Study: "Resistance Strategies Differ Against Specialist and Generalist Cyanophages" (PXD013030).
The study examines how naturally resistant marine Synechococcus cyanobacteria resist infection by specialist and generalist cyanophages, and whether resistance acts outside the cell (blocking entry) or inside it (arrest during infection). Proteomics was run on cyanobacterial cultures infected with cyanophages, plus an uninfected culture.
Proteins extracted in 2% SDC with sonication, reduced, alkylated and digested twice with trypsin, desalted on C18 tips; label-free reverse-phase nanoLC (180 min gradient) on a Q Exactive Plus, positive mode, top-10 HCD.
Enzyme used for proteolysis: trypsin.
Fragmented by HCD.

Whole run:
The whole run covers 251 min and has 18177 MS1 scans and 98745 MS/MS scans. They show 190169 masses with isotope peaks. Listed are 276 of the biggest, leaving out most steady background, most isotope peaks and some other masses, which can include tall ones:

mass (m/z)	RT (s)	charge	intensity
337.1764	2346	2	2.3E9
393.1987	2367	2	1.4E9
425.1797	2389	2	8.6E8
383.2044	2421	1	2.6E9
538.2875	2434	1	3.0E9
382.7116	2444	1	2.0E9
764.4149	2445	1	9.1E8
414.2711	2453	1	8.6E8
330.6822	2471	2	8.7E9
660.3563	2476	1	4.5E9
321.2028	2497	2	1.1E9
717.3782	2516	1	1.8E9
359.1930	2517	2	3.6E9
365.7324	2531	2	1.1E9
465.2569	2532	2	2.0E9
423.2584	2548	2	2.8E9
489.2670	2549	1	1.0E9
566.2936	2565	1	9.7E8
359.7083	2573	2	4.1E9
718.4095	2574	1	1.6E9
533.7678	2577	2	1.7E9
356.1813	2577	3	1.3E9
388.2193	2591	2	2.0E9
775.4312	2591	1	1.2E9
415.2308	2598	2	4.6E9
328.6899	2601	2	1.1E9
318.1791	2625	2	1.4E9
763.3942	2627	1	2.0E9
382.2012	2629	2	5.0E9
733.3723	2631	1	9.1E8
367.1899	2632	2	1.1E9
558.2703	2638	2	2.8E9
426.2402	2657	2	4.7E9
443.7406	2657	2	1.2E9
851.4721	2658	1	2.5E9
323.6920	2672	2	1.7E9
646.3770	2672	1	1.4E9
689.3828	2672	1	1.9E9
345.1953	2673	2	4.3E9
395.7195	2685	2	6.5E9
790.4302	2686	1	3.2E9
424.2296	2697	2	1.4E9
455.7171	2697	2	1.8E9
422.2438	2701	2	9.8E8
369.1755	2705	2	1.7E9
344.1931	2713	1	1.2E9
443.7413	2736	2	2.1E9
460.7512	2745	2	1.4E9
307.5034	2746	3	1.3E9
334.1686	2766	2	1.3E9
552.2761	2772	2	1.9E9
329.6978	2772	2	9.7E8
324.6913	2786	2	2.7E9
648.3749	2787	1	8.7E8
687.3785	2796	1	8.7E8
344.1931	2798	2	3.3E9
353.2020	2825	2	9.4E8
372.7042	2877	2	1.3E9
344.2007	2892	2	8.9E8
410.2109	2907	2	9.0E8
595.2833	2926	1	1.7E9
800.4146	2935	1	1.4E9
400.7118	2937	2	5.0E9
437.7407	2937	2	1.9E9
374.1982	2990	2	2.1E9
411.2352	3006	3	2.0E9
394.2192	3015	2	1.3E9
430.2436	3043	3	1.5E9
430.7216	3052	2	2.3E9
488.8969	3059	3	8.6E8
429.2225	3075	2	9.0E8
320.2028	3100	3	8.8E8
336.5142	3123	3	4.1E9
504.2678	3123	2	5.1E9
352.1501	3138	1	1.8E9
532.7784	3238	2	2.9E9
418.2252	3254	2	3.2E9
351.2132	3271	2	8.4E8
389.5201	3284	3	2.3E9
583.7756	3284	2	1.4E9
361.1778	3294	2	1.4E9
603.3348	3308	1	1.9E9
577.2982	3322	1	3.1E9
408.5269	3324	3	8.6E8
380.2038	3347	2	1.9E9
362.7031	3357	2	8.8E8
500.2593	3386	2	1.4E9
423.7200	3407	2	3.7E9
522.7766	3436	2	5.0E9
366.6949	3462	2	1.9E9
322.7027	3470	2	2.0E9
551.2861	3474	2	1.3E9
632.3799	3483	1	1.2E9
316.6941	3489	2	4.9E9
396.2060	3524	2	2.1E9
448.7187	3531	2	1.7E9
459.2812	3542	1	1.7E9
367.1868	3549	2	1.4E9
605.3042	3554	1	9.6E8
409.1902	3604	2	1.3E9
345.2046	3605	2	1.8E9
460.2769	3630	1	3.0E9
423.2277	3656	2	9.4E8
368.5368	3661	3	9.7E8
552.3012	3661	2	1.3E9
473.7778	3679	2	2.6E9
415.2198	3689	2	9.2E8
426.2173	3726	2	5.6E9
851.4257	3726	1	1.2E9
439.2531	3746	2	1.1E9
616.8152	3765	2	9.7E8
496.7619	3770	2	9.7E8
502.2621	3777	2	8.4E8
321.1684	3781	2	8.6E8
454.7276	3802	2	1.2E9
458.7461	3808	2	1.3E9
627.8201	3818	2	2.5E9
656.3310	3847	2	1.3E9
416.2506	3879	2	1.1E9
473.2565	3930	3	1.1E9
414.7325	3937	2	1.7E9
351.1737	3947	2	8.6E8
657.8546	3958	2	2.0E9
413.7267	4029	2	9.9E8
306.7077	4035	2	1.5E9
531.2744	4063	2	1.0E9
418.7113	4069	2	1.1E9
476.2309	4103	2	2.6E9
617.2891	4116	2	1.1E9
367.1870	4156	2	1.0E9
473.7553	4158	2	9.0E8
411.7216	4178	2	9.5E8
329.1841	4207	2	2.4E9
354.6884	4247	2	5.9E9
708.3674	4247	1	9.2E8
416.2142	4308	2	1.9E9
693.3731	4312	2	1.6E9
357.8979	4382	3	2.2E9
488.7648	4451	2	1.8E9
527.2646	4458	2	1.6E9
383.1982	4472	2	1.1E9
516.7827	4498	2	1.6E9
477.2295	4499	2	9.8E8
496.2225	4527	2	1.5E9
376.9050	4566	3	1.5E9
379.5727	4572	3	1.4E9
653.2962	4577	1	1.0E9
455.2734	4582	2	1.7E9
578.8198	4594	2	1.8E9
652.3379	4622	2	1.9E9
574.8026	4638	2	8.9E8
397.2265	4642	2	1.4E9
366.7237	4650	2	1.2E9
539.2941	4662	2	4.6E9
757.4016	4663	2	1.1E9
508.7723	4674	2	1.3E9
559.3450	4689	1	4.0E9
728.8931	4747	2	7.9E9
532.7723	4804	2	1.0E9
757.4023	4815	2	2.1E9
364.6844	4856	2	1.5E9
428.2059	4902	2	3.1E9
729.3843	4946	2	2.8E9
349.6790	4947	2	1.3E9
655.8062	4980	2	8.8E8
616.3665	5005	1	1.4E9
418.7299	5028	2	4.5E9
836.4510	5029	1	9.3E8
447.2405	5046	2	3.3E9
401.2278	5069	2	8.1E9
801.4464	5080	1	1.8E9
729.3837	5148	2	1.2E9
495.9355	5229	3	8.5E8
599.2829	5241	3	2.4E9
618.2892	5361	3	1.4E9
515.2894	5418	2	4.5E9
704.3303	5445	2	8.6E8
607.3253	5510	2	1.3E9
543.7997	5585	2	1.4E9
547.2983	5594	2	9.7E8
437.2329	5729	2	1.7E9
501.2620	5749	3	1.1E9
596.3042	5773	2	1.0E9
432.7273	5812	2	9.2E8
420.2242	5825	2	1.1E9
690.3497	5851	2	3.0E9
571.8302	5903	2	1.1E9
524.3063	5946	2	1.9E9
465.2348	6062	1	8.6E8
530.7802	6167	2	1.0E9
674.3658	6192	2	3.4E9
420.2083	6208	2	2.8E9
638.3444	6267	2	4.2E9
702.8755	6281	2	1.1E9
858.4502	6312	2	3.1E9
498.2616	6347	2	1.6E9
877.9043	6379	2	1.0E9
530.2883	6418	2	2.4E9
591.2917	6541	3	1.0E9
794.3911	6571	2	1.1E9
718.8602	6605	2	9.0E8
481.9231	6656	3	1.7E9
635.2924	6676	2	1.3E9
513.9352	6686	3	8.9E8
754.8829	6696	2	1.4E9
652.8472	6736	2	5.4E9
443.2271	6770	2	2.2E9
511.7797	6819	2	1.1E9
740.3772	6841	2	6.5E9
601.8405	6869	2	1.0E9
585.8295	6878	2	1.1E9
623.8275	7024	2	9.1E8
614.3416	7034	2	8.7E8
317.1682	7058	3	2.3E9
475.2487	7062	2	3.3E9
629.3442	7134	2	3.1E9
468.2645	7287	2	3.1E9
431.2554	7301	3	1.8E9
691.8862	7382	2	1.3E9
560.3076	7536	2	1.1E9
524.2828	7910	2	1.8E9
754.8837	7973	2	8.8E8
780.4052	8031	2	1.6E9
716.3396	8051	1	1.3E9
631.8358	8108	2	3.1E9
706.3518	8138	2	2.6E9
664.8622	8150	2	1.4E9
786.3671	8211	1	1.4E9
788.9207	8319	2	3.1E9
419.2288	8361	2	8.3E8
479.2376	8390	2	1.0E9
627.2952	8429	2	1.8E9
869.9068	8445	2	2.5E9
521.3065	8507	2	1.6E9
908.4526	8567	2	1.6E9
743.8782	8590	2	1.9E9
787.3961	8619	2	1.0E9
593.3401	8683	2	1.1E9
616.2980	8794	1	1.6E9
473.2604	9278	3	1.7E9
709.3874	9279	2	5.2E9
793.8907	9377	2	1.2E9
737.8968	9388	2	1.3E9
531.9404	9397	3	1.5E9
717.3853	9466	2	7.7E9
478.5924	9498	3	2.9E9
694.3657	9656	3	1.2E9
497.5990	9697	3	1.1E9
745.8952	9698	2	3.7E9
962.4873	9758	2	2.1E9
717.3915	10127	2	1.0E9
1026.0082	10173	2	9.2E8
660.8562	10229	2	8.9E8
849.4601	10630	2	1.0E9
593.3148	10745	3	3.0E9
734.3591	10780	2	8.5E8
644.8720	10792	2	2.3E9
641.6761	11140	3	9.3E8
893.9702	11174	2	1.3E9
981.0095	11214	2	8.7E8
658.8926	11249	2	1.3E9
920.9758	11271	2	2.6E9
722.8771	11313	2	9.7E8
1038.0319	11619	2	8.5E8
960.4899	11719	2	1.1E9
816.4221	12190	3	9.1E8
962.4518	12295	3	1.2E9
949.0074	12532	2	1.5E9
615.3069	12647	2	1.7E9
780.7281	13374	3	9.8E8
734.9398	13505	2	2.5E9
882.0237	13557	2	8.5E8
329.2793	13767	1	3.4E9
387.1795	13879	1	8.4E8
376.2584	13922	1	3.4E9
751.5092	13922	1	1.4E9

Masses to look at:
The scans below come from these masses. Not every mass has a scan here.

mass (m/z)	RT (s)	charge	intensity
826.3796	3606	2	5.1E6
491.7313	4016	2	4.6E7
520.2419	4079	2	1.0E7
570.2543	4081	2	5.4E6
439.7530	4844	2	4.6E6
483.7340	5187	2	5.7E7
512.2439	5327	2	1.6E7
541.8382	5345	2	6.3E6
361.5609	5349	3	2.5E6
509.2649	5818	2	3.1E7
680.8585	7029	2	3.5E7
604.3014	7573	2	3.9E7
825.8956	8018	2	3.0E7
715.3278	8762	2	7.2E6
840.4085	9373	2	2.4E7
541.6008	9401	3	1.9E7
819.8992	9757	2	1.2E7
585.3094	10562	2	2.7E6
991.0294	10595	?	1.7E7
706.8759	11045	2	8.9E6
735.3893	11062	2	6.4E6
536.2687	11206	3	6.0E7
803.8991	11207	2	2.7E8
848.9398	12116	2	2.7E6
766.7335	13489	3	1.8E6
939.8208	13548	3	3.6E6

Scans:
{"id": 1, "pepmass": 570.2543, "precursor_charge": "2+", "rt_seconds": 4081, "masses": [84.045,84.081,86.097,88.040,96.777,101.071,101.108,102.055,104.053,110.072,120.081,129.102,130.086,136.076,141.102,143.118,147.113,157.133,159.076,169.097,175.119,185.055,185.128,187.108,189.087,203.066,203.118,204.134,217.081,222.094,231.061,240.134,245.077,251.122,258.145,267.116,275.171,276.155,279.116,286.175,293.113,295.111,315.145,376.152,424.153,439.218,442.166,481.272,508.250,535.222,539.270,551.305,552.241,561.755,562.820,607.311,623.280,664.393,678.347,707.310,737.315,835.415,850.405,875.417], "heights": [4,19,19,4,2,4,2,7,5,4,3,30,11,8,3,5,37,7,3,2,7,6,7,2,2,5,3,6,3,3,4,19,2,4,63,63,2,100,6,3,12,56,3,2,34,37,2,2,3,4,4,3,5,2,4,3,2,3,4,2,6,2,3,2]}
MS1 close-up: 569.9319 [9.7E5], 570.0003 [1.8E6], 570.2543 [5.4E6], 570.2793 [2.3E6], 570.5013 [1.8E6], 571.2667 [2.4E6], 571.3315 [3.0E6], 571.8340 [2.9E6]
Suggested sequence: unknown

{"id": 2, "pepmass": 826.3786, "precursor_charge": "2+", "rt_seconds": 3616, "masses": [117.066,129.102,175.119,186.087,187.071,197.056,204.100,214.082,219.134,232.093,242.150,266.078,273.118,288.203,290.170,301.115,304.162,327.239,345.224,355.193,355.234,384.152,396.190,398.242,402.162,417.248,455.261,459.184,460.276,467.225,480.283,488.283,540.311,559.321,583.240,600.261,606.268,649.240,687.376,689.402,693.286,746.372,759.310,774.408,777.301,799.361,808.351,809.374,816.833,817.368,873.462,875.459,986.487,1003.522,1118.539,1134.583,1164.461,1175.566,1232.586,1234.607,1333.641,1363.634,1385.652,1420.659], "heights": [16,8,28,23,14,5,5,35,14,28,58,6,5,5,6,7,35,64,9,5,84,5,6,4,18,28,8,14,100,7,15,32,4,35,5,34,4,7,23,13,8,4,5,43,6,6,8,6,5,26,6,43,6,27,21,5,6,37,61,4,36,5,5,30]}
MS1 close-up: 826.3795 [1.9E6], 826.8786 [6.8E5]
Suggested sequence: [+57.0215]-SSSTGGDQTSQAALER
Confidence: more likely than not
Peak annotations:
| m/z | ion |
|---|---|
| 117.07 | a1 |
| 175.12 | y1 |
| 204.10 | a2 |
| 214.08 | b2-H2O |
| 232.09 | b2 |
| 301.12 | b3-H2O |
| 304.16 | y2 |
| 402.16 | b4-H2O |
| 417.25 | y3 |
| 459.18 | b5-H2O |
| 488.28 | y4 |
| 559.32 | y5 |
| 649.24 | b7 |
| 687.38 | y6 |
| 774.41 | y7 |
| 777.30 | b8 |
| 817.37 | precursor-H2O 2+ |
| 875.46 | y8 |
| 986.49 | y9-NH3 |
| 1003.52 | y9 |
| 1118.54 | y10 |
| 1164.46 | b12 |
| 1175.57 | y11 |
| 1232.59 | y12 |
| 1333.64 | y13 |
| 1420.66 | y14 |

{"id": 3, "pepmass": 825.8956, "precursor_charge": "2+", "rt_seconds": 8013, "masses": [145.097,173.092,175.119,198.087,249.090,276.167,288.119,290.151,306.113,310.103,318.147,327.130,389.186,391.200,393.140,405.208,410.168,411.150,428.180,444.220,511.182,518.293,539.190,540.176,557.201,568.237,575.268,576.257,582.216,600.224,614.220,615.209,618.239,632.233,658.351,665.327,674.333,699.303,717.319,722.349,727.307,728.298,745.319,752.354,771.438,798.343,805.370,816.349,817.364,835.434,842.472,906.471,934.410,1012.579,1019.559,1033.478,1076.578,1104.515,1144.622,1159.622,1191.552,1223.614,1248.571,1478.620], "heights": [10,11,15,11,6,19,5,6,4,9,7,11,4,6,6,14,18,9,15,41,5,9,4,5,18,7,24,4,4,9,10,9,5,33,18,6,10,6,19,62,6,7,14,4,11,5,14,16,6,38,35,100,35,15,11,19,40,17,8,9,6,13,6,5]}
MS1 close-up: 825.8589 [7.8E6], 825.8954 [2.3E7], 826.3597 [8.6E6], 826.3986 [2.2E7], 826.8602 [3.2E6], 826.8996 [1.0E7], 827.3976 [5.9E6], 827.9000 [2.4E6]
Suggested sequence: ANET[+27.9949]MGIALGM[+15.9949]IETR
Confidence: about even
Could also be: [+27.9949]-ANETMGIALGM[+15.9949]IETR [less likely]
These differ only in where the modification sits.
Peak annotations (first sequence):
| m/z | ion |
|---|---|
| 175.12 | y1 |
| 276.17 | y2 |
| 318.15 | LGM[+15.9949] internal |
| 389.19 | ALGM[+15.9949] internal |
| 405.21 | y3 |
| 518.29 | y4 |
| 557.20 | b5-H2O |
| 614.22 | b6-H2O |
| 615.21 | b6-NH3 |
| 632.23 | b6 |
| 658.35 | y6-CH4SO |
| 665.33 | y5 |
| 717.32 | a7 |
| 722.35 | y6 |
| 727.31 | b7-H2O |
| 728.30 | b7-NH3 |
| 745.32 | b7 |
| 771.44 | y7-CH4SO |
| 798.34 | b8-H2O |
| 816.35 | b8 |
| 835.43 | y7 |
| 842.47 | y8-CH4SO |
| 906.47 | y8 |
| 1012.58 | y10-CH4SO |
| 1019.56 | y9 |
| 1076.58 | y10 |

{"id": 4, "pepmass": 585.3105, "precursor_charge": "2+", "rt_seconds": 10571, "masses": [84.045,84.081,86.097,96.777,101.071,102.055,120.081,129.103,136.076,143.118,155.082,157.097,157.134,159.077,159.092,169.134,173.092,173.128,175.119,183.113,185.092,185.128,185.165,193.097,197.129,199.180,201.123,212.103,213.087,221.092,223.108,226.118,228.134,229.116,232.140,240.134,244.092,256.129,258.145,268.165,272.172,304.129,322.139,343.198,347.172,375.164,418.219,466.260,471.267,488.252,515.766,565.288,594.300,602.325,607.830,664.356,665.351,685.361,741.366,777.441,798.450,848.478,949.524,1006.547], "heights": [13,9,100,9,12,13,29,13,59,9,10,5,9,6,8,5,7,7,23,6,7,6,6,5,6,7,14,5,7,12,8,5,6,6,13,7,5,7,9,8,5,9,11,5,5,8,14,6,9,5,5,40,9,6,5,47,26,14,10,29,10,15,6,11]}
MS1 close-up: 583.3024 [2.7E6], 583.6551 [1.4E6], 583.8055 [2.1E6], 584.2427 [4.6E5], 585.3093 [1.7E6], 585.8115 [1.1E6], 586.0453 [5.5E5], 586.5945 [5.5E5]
Suggested sequence: YGTALVFWGR
Confidence: almost certain
Peak annotations:
| m/z | ion |
|---|---|
| 86.10 | imm(L/I) |
| 120.08 | imm(F) |
| 136.08 | imm(Y) |
| 155.08 | TA-H2O internal |
| 157.13 | AL-CO internal |
| 159.08 | GT internal |
| 159.09 | imm(W) |
| 173.09 | TA internal |
| 175.12 | y1 |
| 185.13 | AL internal |
| 193.10 | a2 |
| 221.09 | b2 |
| 232.14 | y2 |
| 304.13 | b3-H2O |
| 322.14 | b3 |
| 343.20 | GTAL internal |
| 375.16 | b4-H2O |
| 418.22 | y3 |
| 466.26 | y8-H2O 2+ |
| 488.25 | b5-H2O |
| 565.29 | y4 |
| 664.36 | y5 |
| 777.44 | y6 |
| 848.48 | y7 |
| 949.52 | y8 |
| 1006.55 | y9 |

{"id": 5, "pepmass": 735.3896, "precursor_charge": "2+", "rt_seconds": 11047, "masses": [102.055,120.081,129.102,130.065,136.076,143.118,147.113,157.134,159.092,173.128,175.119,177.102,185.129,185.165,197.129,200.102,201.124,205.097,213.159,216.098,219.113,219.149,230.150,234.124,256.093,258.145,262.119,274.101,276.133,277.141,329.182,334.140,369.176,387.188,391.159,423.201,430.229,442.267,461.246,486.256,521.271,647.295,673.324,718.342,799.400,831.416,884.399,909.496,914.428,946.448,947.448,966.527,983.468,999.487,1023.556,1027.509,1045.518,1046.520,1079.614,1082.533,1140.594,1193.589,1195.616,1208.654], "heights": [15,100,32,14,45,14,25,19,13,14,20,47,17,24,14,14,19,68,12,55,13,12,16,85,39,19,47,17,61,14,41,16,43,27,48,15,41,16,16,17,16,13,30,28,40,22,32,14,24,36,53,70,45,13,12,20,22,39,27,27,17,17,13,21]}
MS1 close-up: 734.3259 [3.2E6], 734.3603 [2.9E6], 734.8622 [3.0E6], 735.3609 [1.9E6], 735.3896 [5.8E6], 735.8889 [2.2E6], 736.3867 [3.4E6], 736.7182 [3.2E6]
Suggested sequence: [+57.0215]-GFEIGSGFSGTLLK
Confidence: less likely
Peak annotations:
| m/z | ion |
|---|---|
| 102.06 | imm(E) |
| 120.08 | imm(F) |
| 129.10 | y1-H2O |
| 147.11 | y1 |
| 234.12 | a2 |
| 258.15 | IGS internal |
| 262.12 | b2 |
| 387.19 | EIGS internal |
| 391.16 | b3 |
| 909.50 | y9 |
| 966.53 | y10 |
| 1079.61 | y11 |
| 1208.65 | y12 |

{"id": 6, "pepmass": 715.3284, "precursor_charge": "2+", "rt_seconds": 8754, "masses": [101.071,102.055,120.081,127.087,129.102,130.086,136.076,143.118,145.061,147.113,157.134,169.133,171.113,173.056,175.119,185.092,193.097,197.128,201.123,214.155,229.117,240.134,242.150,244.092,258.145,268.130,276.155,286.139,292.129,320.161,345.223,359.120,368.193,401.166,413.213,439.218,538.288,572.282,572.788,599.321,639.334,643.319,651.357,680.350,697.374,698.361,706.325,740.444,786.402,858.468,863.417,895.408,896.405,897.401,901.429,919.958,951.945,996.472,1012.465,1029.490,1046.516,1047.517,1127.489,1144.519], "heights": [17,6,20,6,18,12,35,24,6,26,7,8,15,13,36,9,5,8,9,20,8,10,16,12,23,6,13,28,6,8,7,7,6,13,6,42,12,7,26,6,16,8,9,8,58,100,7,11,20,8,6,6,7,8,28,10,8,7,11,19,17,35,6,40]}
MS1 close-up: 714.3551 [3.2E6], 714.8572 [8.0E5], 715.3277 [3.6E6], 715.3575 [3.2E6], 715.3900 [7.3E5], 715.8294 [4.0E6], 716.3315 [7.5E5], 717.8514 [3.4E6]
Suggested sequence: DGLDQDFTVYEK
Confidence: almost certain
Peak annotations:
| m/z | ion |
|---|---|
| 101.07 | imm(Q) |
| 102.06 | imm(E) |
| 120.08 | imm(F) |
| 129.10 | y1-H2O |
| 130.09 | y1-NH3 |
| 136.08 | imm(Y) |
| 145.06 | a2 |
| 147.11 | y1 |
| 173.06 | b2 |
| 258.15 | a3 |
| 268.13 | b3-H2O |
| 276.16 | y2 |
| 286.14 | b3 |
| 359.12 | DQD internal |
| 401.17 | b4 |
| 439.22 | y3 |
| 538.29 | y4 |
| 639.33 | y5 |
| 706.33 | precursor-H2O 2+ |
| 786.40 | y6 |
| 901.43 | y7 |
| 1012.47 | y8-NH3 |
| 1029.49 | y8 |
| 1127.49 | y9-NH3 |
| 1144.52 | y9 |

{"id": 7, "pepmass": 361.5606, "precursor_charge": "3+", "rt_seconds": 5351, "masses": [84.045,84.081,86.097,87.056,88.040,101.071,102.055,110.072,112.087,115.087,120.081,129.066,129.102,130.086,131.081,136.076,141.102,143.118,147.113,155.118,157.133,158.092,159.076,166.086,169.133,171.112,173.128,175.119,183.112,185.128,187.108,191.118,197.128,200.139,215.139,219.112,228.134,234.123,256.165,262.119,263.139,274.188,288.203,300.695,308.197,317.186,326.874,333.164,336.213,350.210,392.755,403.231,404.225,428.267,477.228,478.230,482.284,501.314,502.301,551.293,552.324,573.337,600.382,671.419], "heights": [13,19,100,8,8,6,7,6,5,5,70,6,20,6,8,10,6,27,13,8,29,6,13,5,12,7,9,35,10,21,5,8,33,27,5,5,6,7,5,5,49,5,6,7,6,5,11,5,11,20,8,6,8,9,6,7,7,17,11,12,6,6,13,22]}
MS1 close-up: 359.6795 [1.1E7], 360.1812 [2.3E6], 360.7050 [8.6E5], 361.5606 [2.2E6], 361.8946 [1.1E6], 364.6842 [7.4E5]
Suggested sequence: NLALAVTRPK
Confidence: almost certain
Peak annotations:
| m/z | ion |
|---|---|
| 84.08 | imm(K-NH3) |
| 86.10 | imm(L/I) |
| 87.06 | a1 |
| 112.09 | imm(R-NH3) |
| 129.10 | y1-H2O |
| 130.09 | y1-NH3 |
| 147.11 | y1 |
| 200.14 | a2 |
| 228.13 | b2 |
| 256.17 | ALA internal |
| 300.70 | y5 2+ |
| 336.21 | y6 2+ |
| 392.76 | y7 2+ |
| 501.31 | y4 |
| 600.38 | y5 |
| 671.42 | y6 |

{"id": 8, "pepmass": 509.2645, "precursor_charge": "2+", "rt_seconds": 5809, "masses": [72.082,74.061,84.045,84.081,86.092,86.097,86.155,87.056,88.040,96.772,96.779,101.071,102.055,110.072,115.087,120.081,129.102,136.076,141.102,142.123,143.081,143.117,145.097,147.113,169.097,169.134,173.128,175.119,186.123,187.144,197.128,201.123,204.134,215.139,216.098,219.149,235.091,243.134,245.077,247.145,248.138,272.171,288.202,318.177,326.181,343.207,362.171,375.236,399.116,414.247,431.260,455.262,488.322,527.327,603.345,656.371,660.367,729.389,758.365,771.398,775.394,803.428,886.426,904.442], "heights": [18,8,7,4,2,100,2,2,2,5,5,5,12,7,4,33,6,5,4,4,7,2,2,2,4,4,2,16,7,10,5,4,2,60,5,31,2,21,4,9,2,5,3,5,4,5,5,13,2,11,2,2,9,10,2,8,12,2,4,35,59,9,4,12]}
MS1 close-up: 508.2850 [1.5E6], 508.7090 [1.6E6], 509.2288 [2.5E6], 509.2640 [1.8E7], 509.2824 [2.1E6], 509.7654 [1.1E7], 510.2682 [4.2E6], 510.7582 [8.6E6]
Suggested sequence: LEN[+0.9840]GDISLR
Confidence: almost certain
Peak annotations:
| m/z | ion |
|---|---|
| 84.05 | imm(E-H2O) |
| 86.10 | imm(L/I) |
| 88.04 | imm(D) |
| 102.06 | imm(E) |
| 173.13 | IS-CO internal |
| 175.12 | y1 |
| 201.12 | IS internal |
| 215.14 | a2 |
| 243.13 | b2 |
| 245.08 | EN[+0.9840] internal |
| 288.20 | y2 |
| 375.24 | y3 |
| 488.32 | y4 |
| 603.35 | y5 |
| 660.37 | y6 |
| 758.37 | y7-NH3 |
| 775.39 | y7 |
| 886.43 | y8-H2O |
| 904.44 | y8 |

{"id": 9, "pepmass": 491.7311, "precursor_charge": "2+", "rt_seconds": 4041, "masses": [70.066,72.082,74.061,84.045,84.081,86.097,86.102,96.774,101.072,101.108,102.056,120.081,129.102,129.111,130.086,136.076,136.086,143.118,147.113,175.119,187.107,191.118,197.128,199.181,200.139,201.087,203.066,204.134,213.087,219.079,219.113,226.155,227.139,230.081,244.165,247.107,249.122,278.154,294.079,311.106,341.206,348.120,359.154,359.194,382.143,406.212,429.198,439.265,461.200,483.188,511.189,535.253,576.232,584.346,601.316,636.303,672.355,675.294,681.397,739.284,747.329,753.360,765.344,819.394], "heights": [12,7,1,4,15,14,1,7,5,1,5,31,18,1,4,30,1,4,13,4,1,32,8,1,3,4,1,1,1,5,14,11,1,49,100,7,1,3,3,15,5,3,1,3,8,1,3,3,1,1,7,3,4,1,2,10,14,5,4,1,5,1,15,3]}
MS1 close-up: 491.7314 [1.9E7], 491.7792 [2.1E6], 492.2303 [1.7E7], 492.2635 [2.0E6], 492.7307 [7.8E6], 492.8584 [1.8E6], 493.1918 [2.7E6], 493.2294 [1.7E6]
Suggested sequence: YM[+15.9949]AEIDPK
Confidence: almost certain
Peak annotations:
| m/z | ion |
|---|---|
| 70.07 | imm(P) |
| 84.05 | imm(E-H2O) |
| 84.08 | imm(K-NH3) |
| 86.10 | imm(L/I) |
| 101.11 | imm(K) |
| 102.06 | imm(E) |
| 129.10 | y1-H2O |
| 130.09 | y1-NH3 |
| 136.08 | imm(Y) |
| 147.11 | y1 |
| 201.09 | AE internal |
| 213.09 | DP internal |
| 219.08 | M[+15.9949]A internal |
| 226.16 | y2-H2O |
| 227.14 | y2-NH3 |
| 244.17 | y2 |
| 247.11 | b2-CH4SO |
| 311.11 | b2 |
| 348.12 | M[+15.9949]AE internal |
| 359.19 | y3 |
| 382.14 | b3 |
| 429.20 | AEID internal |
| 483.19 | a4 |
| 511.19 | b4 |
| 601.32 | y5 |
| 672.36 | y6 |
| 675.29 | b6-CH4SO |
| 739.28 | b6 |
| 819.39 | y7 |
Probably co-isolated: AFETEQMK, 2+, precursor 492.23. Ions: b2 219.11, y2 278.15, y3 406.21, y4 535.25, y5 636.30, y6 765.34

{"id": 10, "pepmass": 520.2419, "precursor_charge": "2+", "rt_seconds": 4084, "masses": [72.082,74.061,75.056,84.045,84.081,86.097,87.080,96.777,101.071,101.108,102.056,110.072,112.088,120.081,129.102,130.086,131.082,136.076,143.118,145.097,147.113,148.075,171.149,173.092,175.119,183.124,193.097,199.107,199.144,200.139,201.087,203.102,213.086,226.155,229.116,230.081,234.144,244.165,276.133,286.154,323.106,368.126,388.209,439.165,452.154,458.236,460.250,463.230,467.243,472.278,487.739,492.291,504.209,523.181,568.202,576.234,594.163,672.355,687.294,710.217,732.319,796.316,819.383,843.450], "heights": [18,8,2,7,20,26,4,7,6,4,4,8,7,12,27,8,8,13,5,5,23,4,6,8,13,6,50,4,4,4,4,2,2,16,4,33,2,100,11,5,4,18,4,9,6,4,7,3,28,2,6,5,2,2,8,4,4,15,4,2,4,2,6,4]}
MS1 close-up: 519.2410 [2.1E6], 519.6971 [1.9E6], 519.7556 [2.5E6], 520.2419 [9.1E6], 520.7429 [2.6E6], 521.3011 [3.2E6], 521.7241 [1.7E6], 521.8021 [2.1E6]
Relative to scan 9, the neutral mass is about 57.02 Da heavier. Shared peaks include scan 9's y1, y2, y6 and y7. Moved by the same mass: scan 9's b2 to 368.13, b3 to 439.17, b4 to 568.20, b6 to 796.32.
Suggested sequence: [+57.0215]-YM[+15.9949]AEIDPK
Confidence: highly likely
Peak annotations:
| m/z | ion |
|---|---|
| 84.05 | imm(E-H2O) |
| 84.08 | imm(K-NH3) |
| 86.10 | imm(L/I) |
| 101.11 | imm(K) |
| 102.06 | imm(E) |
| 129.10 | y1-H2O |
| 130.09 | y1-NH3 |
| 136.08 | imm(Y) |
| 147.11 | y1 |
| 173.09 | AE-CO internal |
| 193.10 | a1 |
| 201.09 | AE internal |
| 213.09 | DP internal |
| 226.16 | y2-H2O |
| 229.12 | ID internal |
| 244.17 | y2 |
| 368.13 | b2 |
| 439.17 | b3 |
| 472.28 | y4 |
| 504.21 | b4-CH4SO |
| 568.20 | b4 |
| 672.36 | y6 |
| 732.32 | b6-CH4SO |
| 796.32 | b6 |
| 819.38 | y7 |

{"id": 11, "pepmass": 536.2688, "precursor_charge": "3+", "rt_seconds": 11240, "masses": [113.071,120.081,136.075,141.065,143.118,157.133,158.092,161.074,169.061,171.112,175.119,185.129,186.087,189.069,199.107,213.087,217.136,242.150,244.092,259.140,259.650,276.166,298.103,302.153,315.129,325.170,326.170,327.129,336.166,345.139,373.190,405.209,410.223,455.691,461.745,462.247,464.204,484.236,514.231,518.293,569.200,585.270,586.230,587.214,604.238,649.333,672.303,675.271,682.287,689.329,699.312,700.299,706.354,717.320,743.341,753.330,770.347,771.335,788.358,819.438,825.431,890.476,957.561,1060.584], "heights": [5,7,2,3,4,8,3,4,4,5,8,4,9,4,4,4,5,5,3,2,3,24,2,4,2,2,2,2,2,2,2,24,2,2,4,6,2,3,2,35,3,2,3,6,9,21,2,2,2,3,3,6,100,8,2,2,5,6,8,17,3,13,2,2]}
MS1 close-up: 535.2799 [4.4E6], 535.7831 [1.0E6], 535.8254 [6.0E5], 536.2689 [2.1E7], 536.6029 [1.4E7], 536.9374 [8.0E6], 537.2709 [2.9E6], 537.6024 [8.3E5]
Suggested sequence: ANETMGIALGMIETR
Confidence: almost certain
Peak annotations:
| m/z | ion |
|---|---|
| 143.12 | GI-CO internal |
| 157.13 | IA-CO internal |
| 158.09 | a2 |
| 161.07 | MG-CO internal |
| 169.06 | b2-NH3 |
| 171.11 | GI internal |
| 175.12 | y1 |
| 185.13 | IA internal |
| 186.09 | b2 |
| 189.07 | MG internal |
| 242.15 | GIA internal |
| 244.09 | NE internal |
| 259.14 | y2-NH3 |
| 259.65 | y4 2+ |
| 276.17 | y2 |
| 298.10 | b3-NH3 |
| 302.15 | MGI internal |
| 315.13 | b3 |
| 325.17 | y5 2+ |
| 327.13 | NET-H2O internal |
| 345.14 | NET internal |
| 373.19 | MGIA internal |
| 405.21 | y3 |
| 410.22 | y7 2+ |
| 518.29 | y4 |
| 586.23 | b6-H2O |
| 587.21 | b6-NH3 |
| 604.24 | b6 |
| 649.33 | y5 |
| 689.33 | y6-NH3 |
| 699.31 | b7-H2O |
| 700.30 | b7-NH3 |
| 706.35 | y6 |
| 717.32 | b7 |
| 770.35 | b8-H2O |
| 771.34 | b8-NH3 |
| 788.36 | b8 |
| 819.44 | y7 |
| 890.48 | y8 |
| 1060.58 | y10 |

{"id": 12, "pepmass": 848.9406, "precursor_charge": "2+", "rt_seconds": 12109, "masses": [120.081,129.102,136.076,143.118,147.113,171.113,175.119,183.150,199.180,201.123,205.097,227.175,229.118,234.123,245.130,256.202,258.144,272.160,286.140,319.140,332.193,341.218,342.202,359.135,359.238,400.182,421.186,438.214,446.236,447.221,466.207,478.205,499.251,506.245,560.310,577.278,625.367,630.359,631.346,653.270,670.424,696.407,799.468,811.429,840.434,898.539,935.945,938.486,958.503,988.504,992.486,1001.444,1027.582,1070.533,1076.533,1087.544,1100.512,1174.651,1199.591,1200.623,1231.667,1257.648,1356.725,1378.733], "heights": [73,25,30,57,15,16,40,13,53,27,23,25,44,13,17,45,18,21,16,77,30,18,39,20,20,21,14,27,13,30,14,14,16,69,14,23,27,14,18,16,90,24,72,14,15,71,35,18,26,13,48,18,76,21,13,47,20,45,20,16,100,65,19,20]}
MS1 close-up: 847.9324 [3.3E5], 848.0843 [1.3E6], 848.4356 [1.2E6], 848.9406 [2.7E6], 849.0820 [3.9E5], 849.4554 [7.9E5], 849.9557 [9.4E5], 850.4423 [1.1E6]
Suggested sequence: FGNFGFEVEPTIALR
Confidence: almost certain
Peak annotations:
| m/z | ion |
|---|---|
| 120.08 | imm(F) |
| 175.12 | y1 |
| 205.10 | b2 |
| 319.14 | b3 |
| 359.24 | y3 |
| 438.21 | a4 |
| 466.21 | b4 |
| 653.27 | b6-NH3 |
| 670.42 | y6 |
| 799.47 | y7 |
| 840.43 | precursor-NH3 2+ |
| 898.54 | y8 |
| 1027.58 | y9 |
| 1174.65 | y10 |
| 1231.67 | y11 |
| 1378.73 | y12 |

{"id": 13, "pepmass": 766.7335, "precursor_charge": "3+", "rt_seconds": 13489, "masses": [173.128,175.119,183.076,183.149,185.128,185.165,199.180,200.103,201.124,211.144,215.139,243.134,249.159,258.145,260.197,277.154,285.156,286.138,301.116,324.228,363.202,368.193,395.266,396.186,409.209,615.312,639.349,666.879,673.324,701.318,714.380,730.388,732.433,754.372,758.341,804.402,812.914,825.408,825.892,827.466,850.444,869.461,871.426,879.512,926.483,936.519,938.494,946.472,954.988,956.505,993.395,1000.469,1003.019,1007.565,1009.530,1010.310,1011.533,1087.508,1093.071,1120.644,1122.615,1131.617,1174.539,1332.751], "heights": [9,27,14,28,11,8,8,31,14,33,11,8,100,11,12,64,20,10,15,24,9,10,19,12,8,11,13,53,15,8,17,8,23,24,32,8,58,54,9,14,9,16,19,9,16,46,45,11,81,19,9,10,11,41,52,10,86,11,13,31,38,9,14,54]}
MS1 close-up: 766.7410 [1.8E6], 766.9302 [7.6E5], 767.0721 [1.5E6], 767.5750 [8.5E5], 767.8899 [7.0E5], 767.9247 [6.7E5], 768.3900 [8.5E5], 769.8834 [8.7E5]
Suggested sequence: not identified

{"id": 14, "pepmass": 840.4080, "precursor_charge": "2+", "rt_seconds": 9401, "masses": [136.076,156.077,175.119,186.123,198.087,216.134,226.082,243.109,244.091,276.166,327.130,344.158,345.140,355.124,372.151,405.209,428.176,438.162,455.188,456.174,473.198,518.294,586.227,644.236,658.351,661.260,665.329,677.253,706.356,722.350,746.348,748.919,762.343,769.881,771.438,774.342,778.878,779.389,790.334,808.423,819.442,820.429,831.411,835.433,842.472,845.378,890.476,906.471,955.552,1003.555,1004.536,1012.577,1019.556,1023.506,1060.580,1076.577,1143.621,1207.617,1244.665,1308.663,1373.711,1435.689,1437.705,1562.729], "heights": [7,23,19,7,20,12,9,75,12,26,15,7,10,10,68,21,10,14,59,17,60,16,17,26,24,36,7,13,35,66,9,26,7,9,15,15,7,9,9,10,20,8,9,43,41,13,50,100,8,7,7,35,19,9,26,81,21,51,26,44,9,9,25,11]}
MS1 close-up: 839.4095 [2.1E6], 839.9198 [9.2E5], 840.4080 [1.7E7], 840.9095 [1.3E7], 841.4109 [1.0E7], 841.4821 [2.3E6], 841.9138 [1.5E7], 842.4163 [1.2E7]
Relative to scan 11, the neutral mass is about 73.02 Da heavier. Recurring here: scan 11's y1, y2, y3 and y4. Shifted by that mass: that scan's y5 to 722.35 (y6 here).
Suggested sequence: [+57.0215]-ANETMGIALGM[+15.9949]IETR
Confidence: more likely than not
Peak annotations:
| m/z | ion |
|---|---|
| 175.12 | y1 |
| 226.08 | b2-NH3 |
| 243.11 | b2 |
| 244.09 | NE internal |
| 276.17 | y2 |
| 327.13 | NET-H2O internal |
| 344.16 | a3 |
| 345.14 | NET internal |
| 355.12 | b3-NH3 |
| 372.15 | b3 |
| 405.21 | y3 |
| 455.19 | b4-H2O |
| 456.17 | b4-NH3 |
| 473.20 | b4 |
| 518.29 | y4 |
| 586.23 | b5-H2O |
| 644.24 | b6-NH3 |
| 658.35 | y6-CH4SO |
| 661.26 | b6 |
| 665.33 | y5 |
| 722.35 | y6 |
| 746.35 | a7 |
| 771.44 | y7-CH4SO |
| 774.34 | b7 |
| 835.43 | y7 |
| 842.47 | y8-CH4SO |
| 845.38 | b8 |
| 906.47 | y8 |
| 955.55 | y9-CH4SO |
| 1012.58 | y10-CH4SO |
| 1019.56 | y9 |
| 1076.58 | y10 |
| 1143.62 | y11-CH4SO |
| 1207.62 | y11 |
| 1244.67 | y12-CH4SO |
| 1308.66 | y12 |
| 1373.71 | y13-CH4SO |
| 1437.71 | y13 |

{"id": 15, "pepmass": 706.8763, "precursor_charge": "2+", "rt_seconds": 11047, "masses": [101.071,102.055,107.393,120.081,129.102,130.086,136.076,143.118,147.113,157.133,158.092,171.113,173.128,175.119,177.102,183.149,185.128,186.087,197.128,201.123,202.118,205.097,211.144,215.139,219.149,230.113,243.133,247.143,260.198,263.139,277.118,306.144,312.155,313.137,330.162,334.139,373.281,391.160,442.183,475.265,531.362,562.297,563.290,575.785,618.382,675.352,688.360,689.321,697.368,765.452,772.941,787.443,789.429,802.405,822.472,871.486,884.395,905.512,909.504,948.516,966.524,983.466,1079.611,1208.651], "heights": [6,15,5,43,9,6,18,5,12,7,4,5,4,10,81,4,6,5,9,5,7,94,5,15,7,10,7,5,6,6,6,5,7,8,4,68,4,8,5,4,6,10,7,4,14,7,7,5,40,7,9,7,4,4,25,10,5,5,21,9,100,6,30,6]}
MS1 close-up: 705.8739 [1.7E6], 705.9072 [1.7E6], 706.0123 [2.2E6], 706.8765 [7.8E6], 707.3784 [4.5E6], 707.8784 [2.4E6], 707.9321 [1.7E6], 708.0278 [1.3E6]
Suggested sequence: GFEIGSGFSGTLLK
Confidence: almost certain
Peak annotations:
| m/z | ion |
|---|---|
| 102.06 | imm(E) |
| 120.08 | imm(F) |
| 129.10 | y1-H2O |
| 130.09 | y1-NH3 |
| 143.12 | IG-CO internal |
| 147.11 | y1 |
| 171.11 | IG internal |
| 177.10 | a2 |
| 197.13 | TL-H2O internal |
| 205.10 | b2 |
| 215.14 | TL internal |
| 243.13 | EI internal |
| 260.20 | y2 |
| 277.12 | FE internal |
| 306.14 | a3 |
| 334.14 | b3 |
| 373.28 | y3 |
| 618.38 | y6 |
| 765.45 | y7 |
| 822.47 | y8 |
| 909.50 | y9 |
| 948.52 | y10-H2O |
| 966.52 | y10 |
| 1079.61 | y11 |
| 1208.65 | y12 |

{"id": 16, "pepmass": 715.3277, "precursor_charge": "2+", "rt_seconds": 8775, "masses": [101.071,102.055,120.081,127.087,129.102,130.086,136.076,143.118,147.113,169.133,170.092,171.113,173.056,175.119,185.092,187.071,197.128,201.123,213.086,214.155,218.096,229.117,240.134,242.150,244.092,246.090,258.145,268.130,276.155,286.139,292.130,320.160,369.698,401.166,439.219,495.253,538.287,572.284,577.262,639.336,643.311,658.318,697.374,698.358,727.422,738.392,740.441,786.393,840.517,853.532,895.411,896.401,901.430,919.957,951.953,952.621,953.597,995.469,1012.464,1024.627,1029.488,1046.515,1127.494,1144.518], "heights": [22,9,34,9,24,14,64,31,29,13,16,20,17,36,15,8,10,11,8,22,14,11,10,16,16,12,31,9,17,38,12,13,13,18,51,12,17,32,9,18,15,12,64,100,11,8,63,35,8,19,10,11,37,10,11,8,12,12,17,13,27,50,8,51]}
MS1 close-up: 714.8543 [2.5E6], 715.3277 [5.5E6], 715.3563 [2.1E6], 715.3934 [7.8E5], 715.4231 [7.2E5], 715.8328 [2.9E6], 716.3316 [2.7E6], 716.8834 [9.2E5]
The same precursor as scan 6 and at about the same time. Recurring here: scan 6's y1, y2, y3, y4, y5, y7, y8 and y9.
Suggested sequence: DGLDQDFTVYEK
Confidence: almost certain
Peak annotations:
| m/z | ion |
|---|---|
| 101.07 | imm(Q) |
| 102.06 | imm(E) |
| 120.08 | imm(F) |
| 129.10 | y1-H2O |
| 130.09 | y1-NH3 |
| 136.08 | imm(Y) |
| 147.11 | y1 |
| 173.06 | b2 |
| 258.15 | a3 |
| 268.13 | b3-H2O |
| 276.16 | y2 |
| 286.14 | b3 |
| 401.17 | b4 |
| 439.22 | y3 |
| 538.29 | y4 |
| 639.34 | y5 |
| 901.43 | y7 |
| 1012.46 | y8-NH3 |
| 1029.49 | y8 |
| 1127.49 | y9-NH3 |
| 1144.52 | y9 |

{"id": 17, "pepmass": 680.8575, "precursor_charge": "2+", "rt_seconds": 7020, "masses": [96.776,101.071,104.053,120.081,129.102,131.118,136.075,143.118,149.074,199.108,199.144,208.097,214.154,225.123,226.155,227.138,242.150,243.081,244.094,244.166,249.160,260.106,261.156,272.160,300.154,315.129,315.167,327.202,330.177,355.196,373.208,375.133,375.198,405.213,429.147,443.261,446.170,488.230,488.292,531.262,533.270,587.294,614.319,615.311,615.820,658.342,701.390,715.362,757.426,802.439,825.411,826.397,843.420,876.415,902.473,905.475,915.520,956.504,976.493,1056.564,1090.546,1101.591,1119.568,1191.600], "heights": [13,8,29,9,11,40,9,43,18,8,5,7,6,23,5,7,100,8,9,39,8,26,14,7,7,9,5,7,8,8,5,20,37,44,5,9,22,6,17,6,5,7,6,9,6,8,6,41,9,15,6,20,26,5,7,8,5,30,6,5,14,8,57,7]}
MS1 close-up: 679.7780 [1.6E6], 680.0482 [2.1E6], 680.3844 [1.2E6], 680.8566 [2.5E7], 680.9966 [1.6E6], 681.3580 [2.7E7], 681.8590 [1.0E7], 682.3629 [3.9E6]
Suggested sequence: LQYLQGAVDEPK
Confidence: almost certain
Peak annotations:
| m/z | ion |
|---|---|
| 101.07 | imm(Q) |
| 129.10 | y1-H2O |
| 136.08 | imm(Y) |
| 214.15 | a2 |
| 225.12 | b2-NH3 |
| 226.16 | y2-H2O |
| 227.14 | y2-NH3 |
| 242.15 | b2 |
| 244.17 | y2 |
| 355.20 | y3-H2O |
| 373.21 | y3 |
| 405.21 | b3 |
| 488.23 | y4 |
| 533.27 | QYLQ internal |
| 615.31 | y11-H2O 2+ |
| 658.34 | y6 |
| 715.36 | y7 |
| 825.41 | y8-H2O |
| 826.40 | y8-NH3 |
| 843.42 | y8 |
| 956.50 | y9 |
| 1119.57 | y10 |

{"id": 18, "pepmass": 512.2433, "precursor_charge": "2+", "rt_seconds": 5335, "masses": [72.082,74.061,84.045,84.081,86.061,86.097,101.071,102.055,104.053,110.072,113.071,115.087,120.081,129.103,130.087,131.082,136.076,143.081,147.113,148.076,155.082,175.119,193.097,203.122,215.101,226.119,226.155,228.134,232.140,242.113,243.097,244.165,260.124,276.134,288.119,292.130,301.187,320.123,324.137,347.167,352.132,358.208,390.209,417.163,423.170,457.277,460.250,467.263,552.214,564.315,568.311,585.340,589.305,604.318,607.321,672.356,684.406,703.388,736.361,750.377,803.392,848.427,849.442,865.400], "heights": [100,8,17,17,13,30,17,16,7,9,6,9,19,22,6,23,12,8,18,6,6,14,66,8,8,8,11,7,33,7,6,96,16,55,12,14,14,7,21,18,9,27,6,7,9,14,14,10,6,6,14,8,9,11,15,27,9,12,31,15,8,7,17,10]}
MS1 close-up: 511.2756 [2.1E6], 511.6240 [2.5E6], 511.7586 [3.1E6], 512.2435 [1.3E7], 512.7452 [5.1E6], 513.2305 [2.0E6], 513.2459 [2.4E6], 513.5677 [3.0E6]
Relative to scan 10, this peptide measures about 16.00 Da lighter. Shared peaks include scan 10's y1, y2 and y6. Shifted by that mass: scan 10's b2 to 352.13, b3 to 423.17, b4 to 552.21, y7 to 803.39.
Suggested sequence: [+57.0215]-YMAEIDPK
Confidence: highly likely
Peak annotations:
| m/z | ion |
|---|---|
| 84.05 | imm(E-H2O) |
| 84.08 | imm(K-NH3) |
| 86.10 | imm(L/I) |
| 102.06 | imm(E) |
| 104.05 | imm(M) |
| 129.10 | y1-H2O |
| 130.09 | y1-NH3 |
| 136.08 | imm(Y) |
| 147.11 | y1 |
| 193.10 | a1 |
| 226.16 | y2-H2O |
| 244.17 | y2 |
| 324.14 | a2 |
| 352.13 | b2 |
| 423.17 | b3 |
| 552.21 | b4 |
| 672.36 | y6 |
| 803.39 | y7 |

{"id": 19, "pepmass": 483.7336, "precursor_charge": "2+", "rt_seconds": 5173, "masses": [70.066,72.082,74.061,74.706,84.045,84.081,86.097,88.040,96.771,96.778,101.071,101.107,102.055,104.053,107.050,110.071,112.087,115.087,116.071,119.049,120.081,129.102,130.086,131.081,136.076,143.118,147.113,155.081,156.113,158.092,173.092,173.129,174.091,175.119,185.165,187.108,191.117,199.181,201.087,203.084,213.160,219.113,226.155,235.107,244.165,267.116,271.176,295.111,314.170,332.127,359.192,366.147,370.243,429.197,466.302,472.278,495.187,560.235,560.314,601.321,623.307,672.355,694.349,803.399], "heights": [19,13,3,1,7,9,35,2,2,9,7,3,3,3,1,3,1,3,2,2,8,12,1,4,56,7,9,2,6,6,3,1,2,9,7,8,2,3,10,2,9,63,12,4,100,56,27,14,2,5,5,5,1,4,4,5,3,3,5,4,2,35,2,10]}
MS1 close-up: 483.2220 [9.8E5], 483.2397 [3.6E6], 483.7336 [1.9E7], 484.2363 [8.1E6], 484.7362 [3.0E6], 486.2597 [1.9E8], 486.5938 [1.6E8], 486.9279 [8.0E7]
Relative to scan 18, the neutral mass is about 57.02 Da lighter. The peaks in common include that scan's y1, y2, y6 and y7. Moved by the same mass: that scan's b2 to 295.11, b3 to 366.15, b4 to 495.19.
Suggested sequence: YMAEIDPK
Confidence: almost certain
Peak annotations:
| m/z | ion |
|---|---|
| 70.07 | imm(P) |
| 84.05 | imm(E-H2O) |
| 84.08 | imm(K-NH3) |
| 86.10 | imm(L/I) |
| 88.04 | imm(D) |
| 101.11 | imm(K) |
| 102.06 | imm(E) |
| 104.05 | imm(M) |
| 129.10 | y1-H2O |
| 130.09 | y1-NH3 |
| 136.08 | imm(Y) |
| 147.11 | y1 |
| 173.09 | AE-CO internal |
| 201.09 | AE internal |
| 203.08 | MA internal |
| 226.16 | y2-H2O |
| 244.17 | y2 |
| 267.12 | a2 |
| 295.11 | b2 |
| 314.17 | AEI internal |
| 332.13 | MAE internal |
| 359.19 | y3 |
| 366.15 | b3 |
| 429.20 | AEID internal |
| 472.28 | y4 |
| 495.19 | b4 |
| 601.32 | y5 |
| 672.36 | y6 |
| 803.40 | y7 |

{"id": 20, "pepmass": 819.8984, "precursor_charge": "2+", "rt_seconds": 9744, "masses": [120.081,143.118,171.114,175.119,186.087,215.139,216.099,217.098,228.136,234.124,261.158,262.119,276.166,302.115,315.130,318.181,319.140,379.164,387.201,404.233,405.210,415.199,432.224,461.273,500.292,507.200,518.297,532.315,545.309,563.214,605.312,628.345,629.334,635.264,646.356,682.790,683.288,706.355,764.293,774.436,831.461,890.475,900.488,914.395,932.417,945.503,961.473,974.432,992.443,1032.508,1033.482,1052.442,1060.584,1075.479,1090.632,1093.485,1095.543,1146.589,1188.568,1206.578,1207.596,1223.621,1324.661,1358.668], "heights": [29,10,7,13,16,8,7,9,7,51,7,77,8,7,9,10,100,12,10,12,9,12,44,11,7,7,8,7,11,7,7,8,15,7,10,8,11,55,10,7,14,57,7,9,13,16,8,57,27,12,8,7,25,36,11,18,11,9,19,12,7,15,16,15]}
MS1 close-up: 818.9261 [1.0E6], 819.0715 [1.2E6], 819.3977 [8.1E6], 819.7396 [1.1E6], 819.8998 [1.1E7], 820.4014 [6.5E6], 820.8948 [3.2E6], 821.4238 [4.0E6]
Against scan 11, this peptide measures about 32.00 Da heavier. The peaks in common include that scan's b3, y1, y2, y3, y4, y6, y8 and y10.
Suggested sequence: ANETM[+31.9898]GIALGMIETR
Confidence: highly likely
Peak annotations:
| m/z | ion |
|---|---|
| 175.12 | y1 |
| 186.09 | b2 |
| 276.17 | y2 |
| 315.13 | b3 |
| 387.20 | y3-H2O |
| 405.21 | y3 |
| 518.30 | y4 |
| 706.36 | y6 |
| 890.48 | y8 |
| 1060.58 | y10 |
| 1206.58 | y11-NH3 |
| 1223.62 | y11 |
| 1324.66 | y12 |

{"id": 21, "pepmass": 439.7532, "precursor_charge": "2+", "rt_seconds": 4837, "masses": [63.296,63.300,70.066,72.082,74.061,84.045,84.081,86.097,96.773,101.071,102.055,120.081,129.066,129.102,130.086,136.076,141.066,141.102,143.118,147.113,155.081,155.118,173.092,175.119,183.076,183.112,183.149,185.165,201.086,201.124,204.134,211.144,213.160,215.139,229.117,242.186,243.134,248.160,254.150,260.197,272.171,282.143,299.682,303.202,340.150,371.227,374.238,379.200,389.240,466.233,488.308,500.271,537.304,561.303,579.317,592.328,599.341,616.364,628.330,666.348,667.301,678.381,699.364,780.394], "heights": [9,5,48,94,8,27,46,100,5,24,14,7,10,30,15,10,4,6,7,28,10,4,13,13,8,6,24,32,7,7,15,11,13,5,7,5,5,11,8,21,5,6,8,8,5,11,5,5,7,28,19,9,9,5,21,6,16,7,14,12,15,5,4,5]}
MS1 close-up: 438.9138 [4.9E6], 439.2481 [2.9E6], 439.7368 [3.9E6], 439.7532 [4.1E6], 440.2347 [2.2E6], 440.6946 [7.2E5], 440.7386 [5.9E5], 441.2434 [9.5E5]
Suggested sequence: no confident match

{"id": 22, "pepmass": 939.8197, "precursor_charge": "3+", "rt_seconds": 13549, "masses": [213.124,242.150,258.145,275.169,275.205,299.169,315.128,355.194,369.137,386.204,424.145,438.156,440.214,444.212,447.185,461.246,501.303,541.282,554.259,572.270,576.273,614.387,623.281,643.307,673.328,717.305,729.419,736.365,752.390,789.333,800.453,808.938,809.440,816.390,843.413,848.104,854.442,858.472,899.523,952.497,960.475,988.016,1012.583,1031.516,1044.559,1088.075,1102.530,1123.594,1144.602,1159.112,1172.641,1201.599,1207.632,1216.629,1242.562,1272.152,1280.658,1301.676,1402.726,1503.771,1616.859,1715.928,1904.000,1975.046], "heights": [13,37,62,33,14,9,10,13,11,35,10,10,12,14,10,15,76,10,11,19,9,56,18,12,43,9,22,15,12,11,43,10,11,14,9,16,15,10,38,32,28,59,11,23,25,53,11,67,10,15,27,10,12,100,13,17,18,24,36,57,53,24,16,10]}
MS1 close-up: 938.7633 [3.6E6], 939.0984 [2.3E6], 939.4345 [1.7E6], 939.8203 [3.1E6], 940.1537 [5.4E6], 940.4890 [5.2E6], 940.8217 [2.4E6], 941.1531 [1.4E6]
Suggested sequence: SGLQN[+0.9840]AASIAGMVLTTEC[+57.0215]IVADLPEKK
Confidence: almost certain
Peak annotations:
| m/z | ion |
|---|---|
| 242.15 | y4-H2O 2+ |
| 258.15 | b3 |
| 275.21 | y2 |
| 299.17 | GLQ internal |
| 315.13 | QN[+0.9840]A internal |
| 386.20 | b4 |
| 501.30 | y4 |
| 554.26 | b6-H2O |
| 572.27 | b6 |
| 614.39 | y5 |
| 643.31 | b7 |
| 729.42 | y6 |
| 752.39 | y13 2+ |
| 800.45 | y7 |
| 808.94 | y14 2+ |
| 809.44 | y14 2+ isotope |
| 843.41 | b9 |
| 858.47 | y15 2+ |
| 899.52 | y8 |
| 952.50 | y17 2+ |
| 988.02 | y18 2+ |
| 1044.56 | y19 2+ |
| 1088.08 | y20 2+ |
| 1102.53 | b12 |
| 1123.59 | y21 2+ |
| 1159.11 | y22 2+ |
| 1172.64 | y10 |
| 1201.60 | b13 |
| 1207.63 | y23-H2O 2+ |
| 1216.63 | y23 2+ |
| 1272.15 | y24-NH3 2+ |
| 1280.66 | y24 2+ |
| 1301.68 | y11 |
| 1402.73 | y12 |
| 1503.77 | y13 |
| 1616.86 | y14 |
| 1715.93 | y15 |
| 1904.00 | y17 |
| 1975.05 | y18 |

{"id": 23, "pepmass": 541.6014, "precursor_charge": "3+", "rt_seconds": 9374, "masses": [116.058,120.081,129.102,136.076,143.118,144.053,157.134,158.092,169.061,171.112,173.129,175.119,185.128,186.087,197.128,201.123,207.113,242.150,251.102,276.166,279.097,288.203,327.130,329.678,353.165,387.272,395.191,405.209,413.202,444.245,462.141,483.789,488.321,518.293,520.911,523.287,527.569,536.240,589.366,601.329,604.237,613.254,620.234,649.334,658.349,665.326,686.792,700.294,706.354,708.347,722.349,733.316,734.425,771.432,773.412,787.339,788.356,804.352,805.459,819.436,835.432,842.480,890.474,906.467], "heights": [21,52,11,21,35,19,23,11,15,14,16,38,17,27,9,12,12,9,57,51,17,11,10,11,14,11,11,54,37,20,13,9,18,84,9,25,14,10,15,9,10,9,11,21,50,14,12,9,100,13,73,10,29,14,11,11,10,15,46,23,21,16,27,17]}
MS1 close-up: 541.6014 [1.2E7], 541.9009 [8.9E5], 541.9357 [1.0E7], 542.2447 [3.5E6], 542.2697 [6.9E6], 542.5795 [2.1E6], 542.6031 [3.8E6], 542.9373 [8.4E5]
Compared with scan 11, the neutral mass is about 16.00 Da heavier. Shared peaks include that scan's y1, y2, y3, y4, y5, y6, y7 and y8. Shifted by that mass: scan 11's b6 to 620.23, b7 to 733.32, b8 to 804.35.
Suggested sequence: ANETM[+15.9949]GIALGMIETR
Confidence: highly likely
Could also be: ANETMGIALGM[+15.9949]IETR [less likely]
These differ only in where the modification sits.
Peak annotations (first sequence):
| m/z | ion |
|---|---|
| 158.09 | a2 |
| 169.06 | b2-NH3 |
| 175.12 | y1 |
| 186.09 | b2 |
| 242.15 | GIA internal |
| 276.17 | y2 |
| 405.21 | y3 |
| 518.29 | y4 |
| 620.23 | b6 |
| 649.33 | y5 |
| 706.35 | y6 |
| 733.32 | b7 |
| 804.35 | b8 |
| 819.44 | y7 |
| 890.47 | y8 |

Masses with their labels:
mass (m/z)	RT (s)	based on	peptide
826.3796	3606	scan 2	[+57.0215]-SSSTGGDQTSQAALER (uncertain)
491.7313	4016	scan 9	YM[+15.9949]AEIDPK
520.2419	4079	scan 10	[+57.0215]-YM[+15.9949]AEIDPK
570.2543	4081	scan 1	unknown
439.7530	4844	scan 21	unknown
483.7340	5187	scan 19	YMAEIDPK
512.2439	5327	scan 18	[+57.0215]-YMAEIDPK
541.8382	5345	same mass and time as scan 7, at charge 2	NLALAVTRPK
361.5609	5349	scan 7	NLALAVTRPK
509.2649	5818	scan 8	LEN[+0.9840]GDISLR
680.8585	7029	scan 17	LQYLQGAVDEPK
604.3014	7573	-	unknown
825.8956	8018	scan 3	ANET[+27.9949]MGIALGM[+15.9949]IETR (uncertain)
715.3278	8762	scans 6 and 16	DGLDQDFTVYEK
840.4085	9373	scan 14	[+57.0215]-ANETMGIALGM[+15.9949]IETR (uncertain)
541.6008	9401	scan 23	ANETM[+15.9949]GIALGMIETR (site uncertain)
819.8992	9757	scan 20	ANETM[+31.9898]GIALGMIETR
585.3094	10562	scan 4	YGTALVFWGR
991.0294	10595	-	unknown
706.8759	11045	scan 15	GFEIGSGFSGTLLK
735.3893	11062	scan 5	[+57.0215]-GFEIGSGFSGTLLK (only a guess)
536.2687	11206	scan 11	ANETMGIALGMIETR
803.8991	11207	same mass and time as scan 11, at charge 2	ANETMGIALGMIETR
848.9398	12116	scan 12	FGNFGFEVEPTIALR
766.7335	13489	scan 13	unknown
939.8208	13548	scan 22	SGLQN[+0.9840]AASIAGMVLTTEC[+57.0215]IVADLPEKK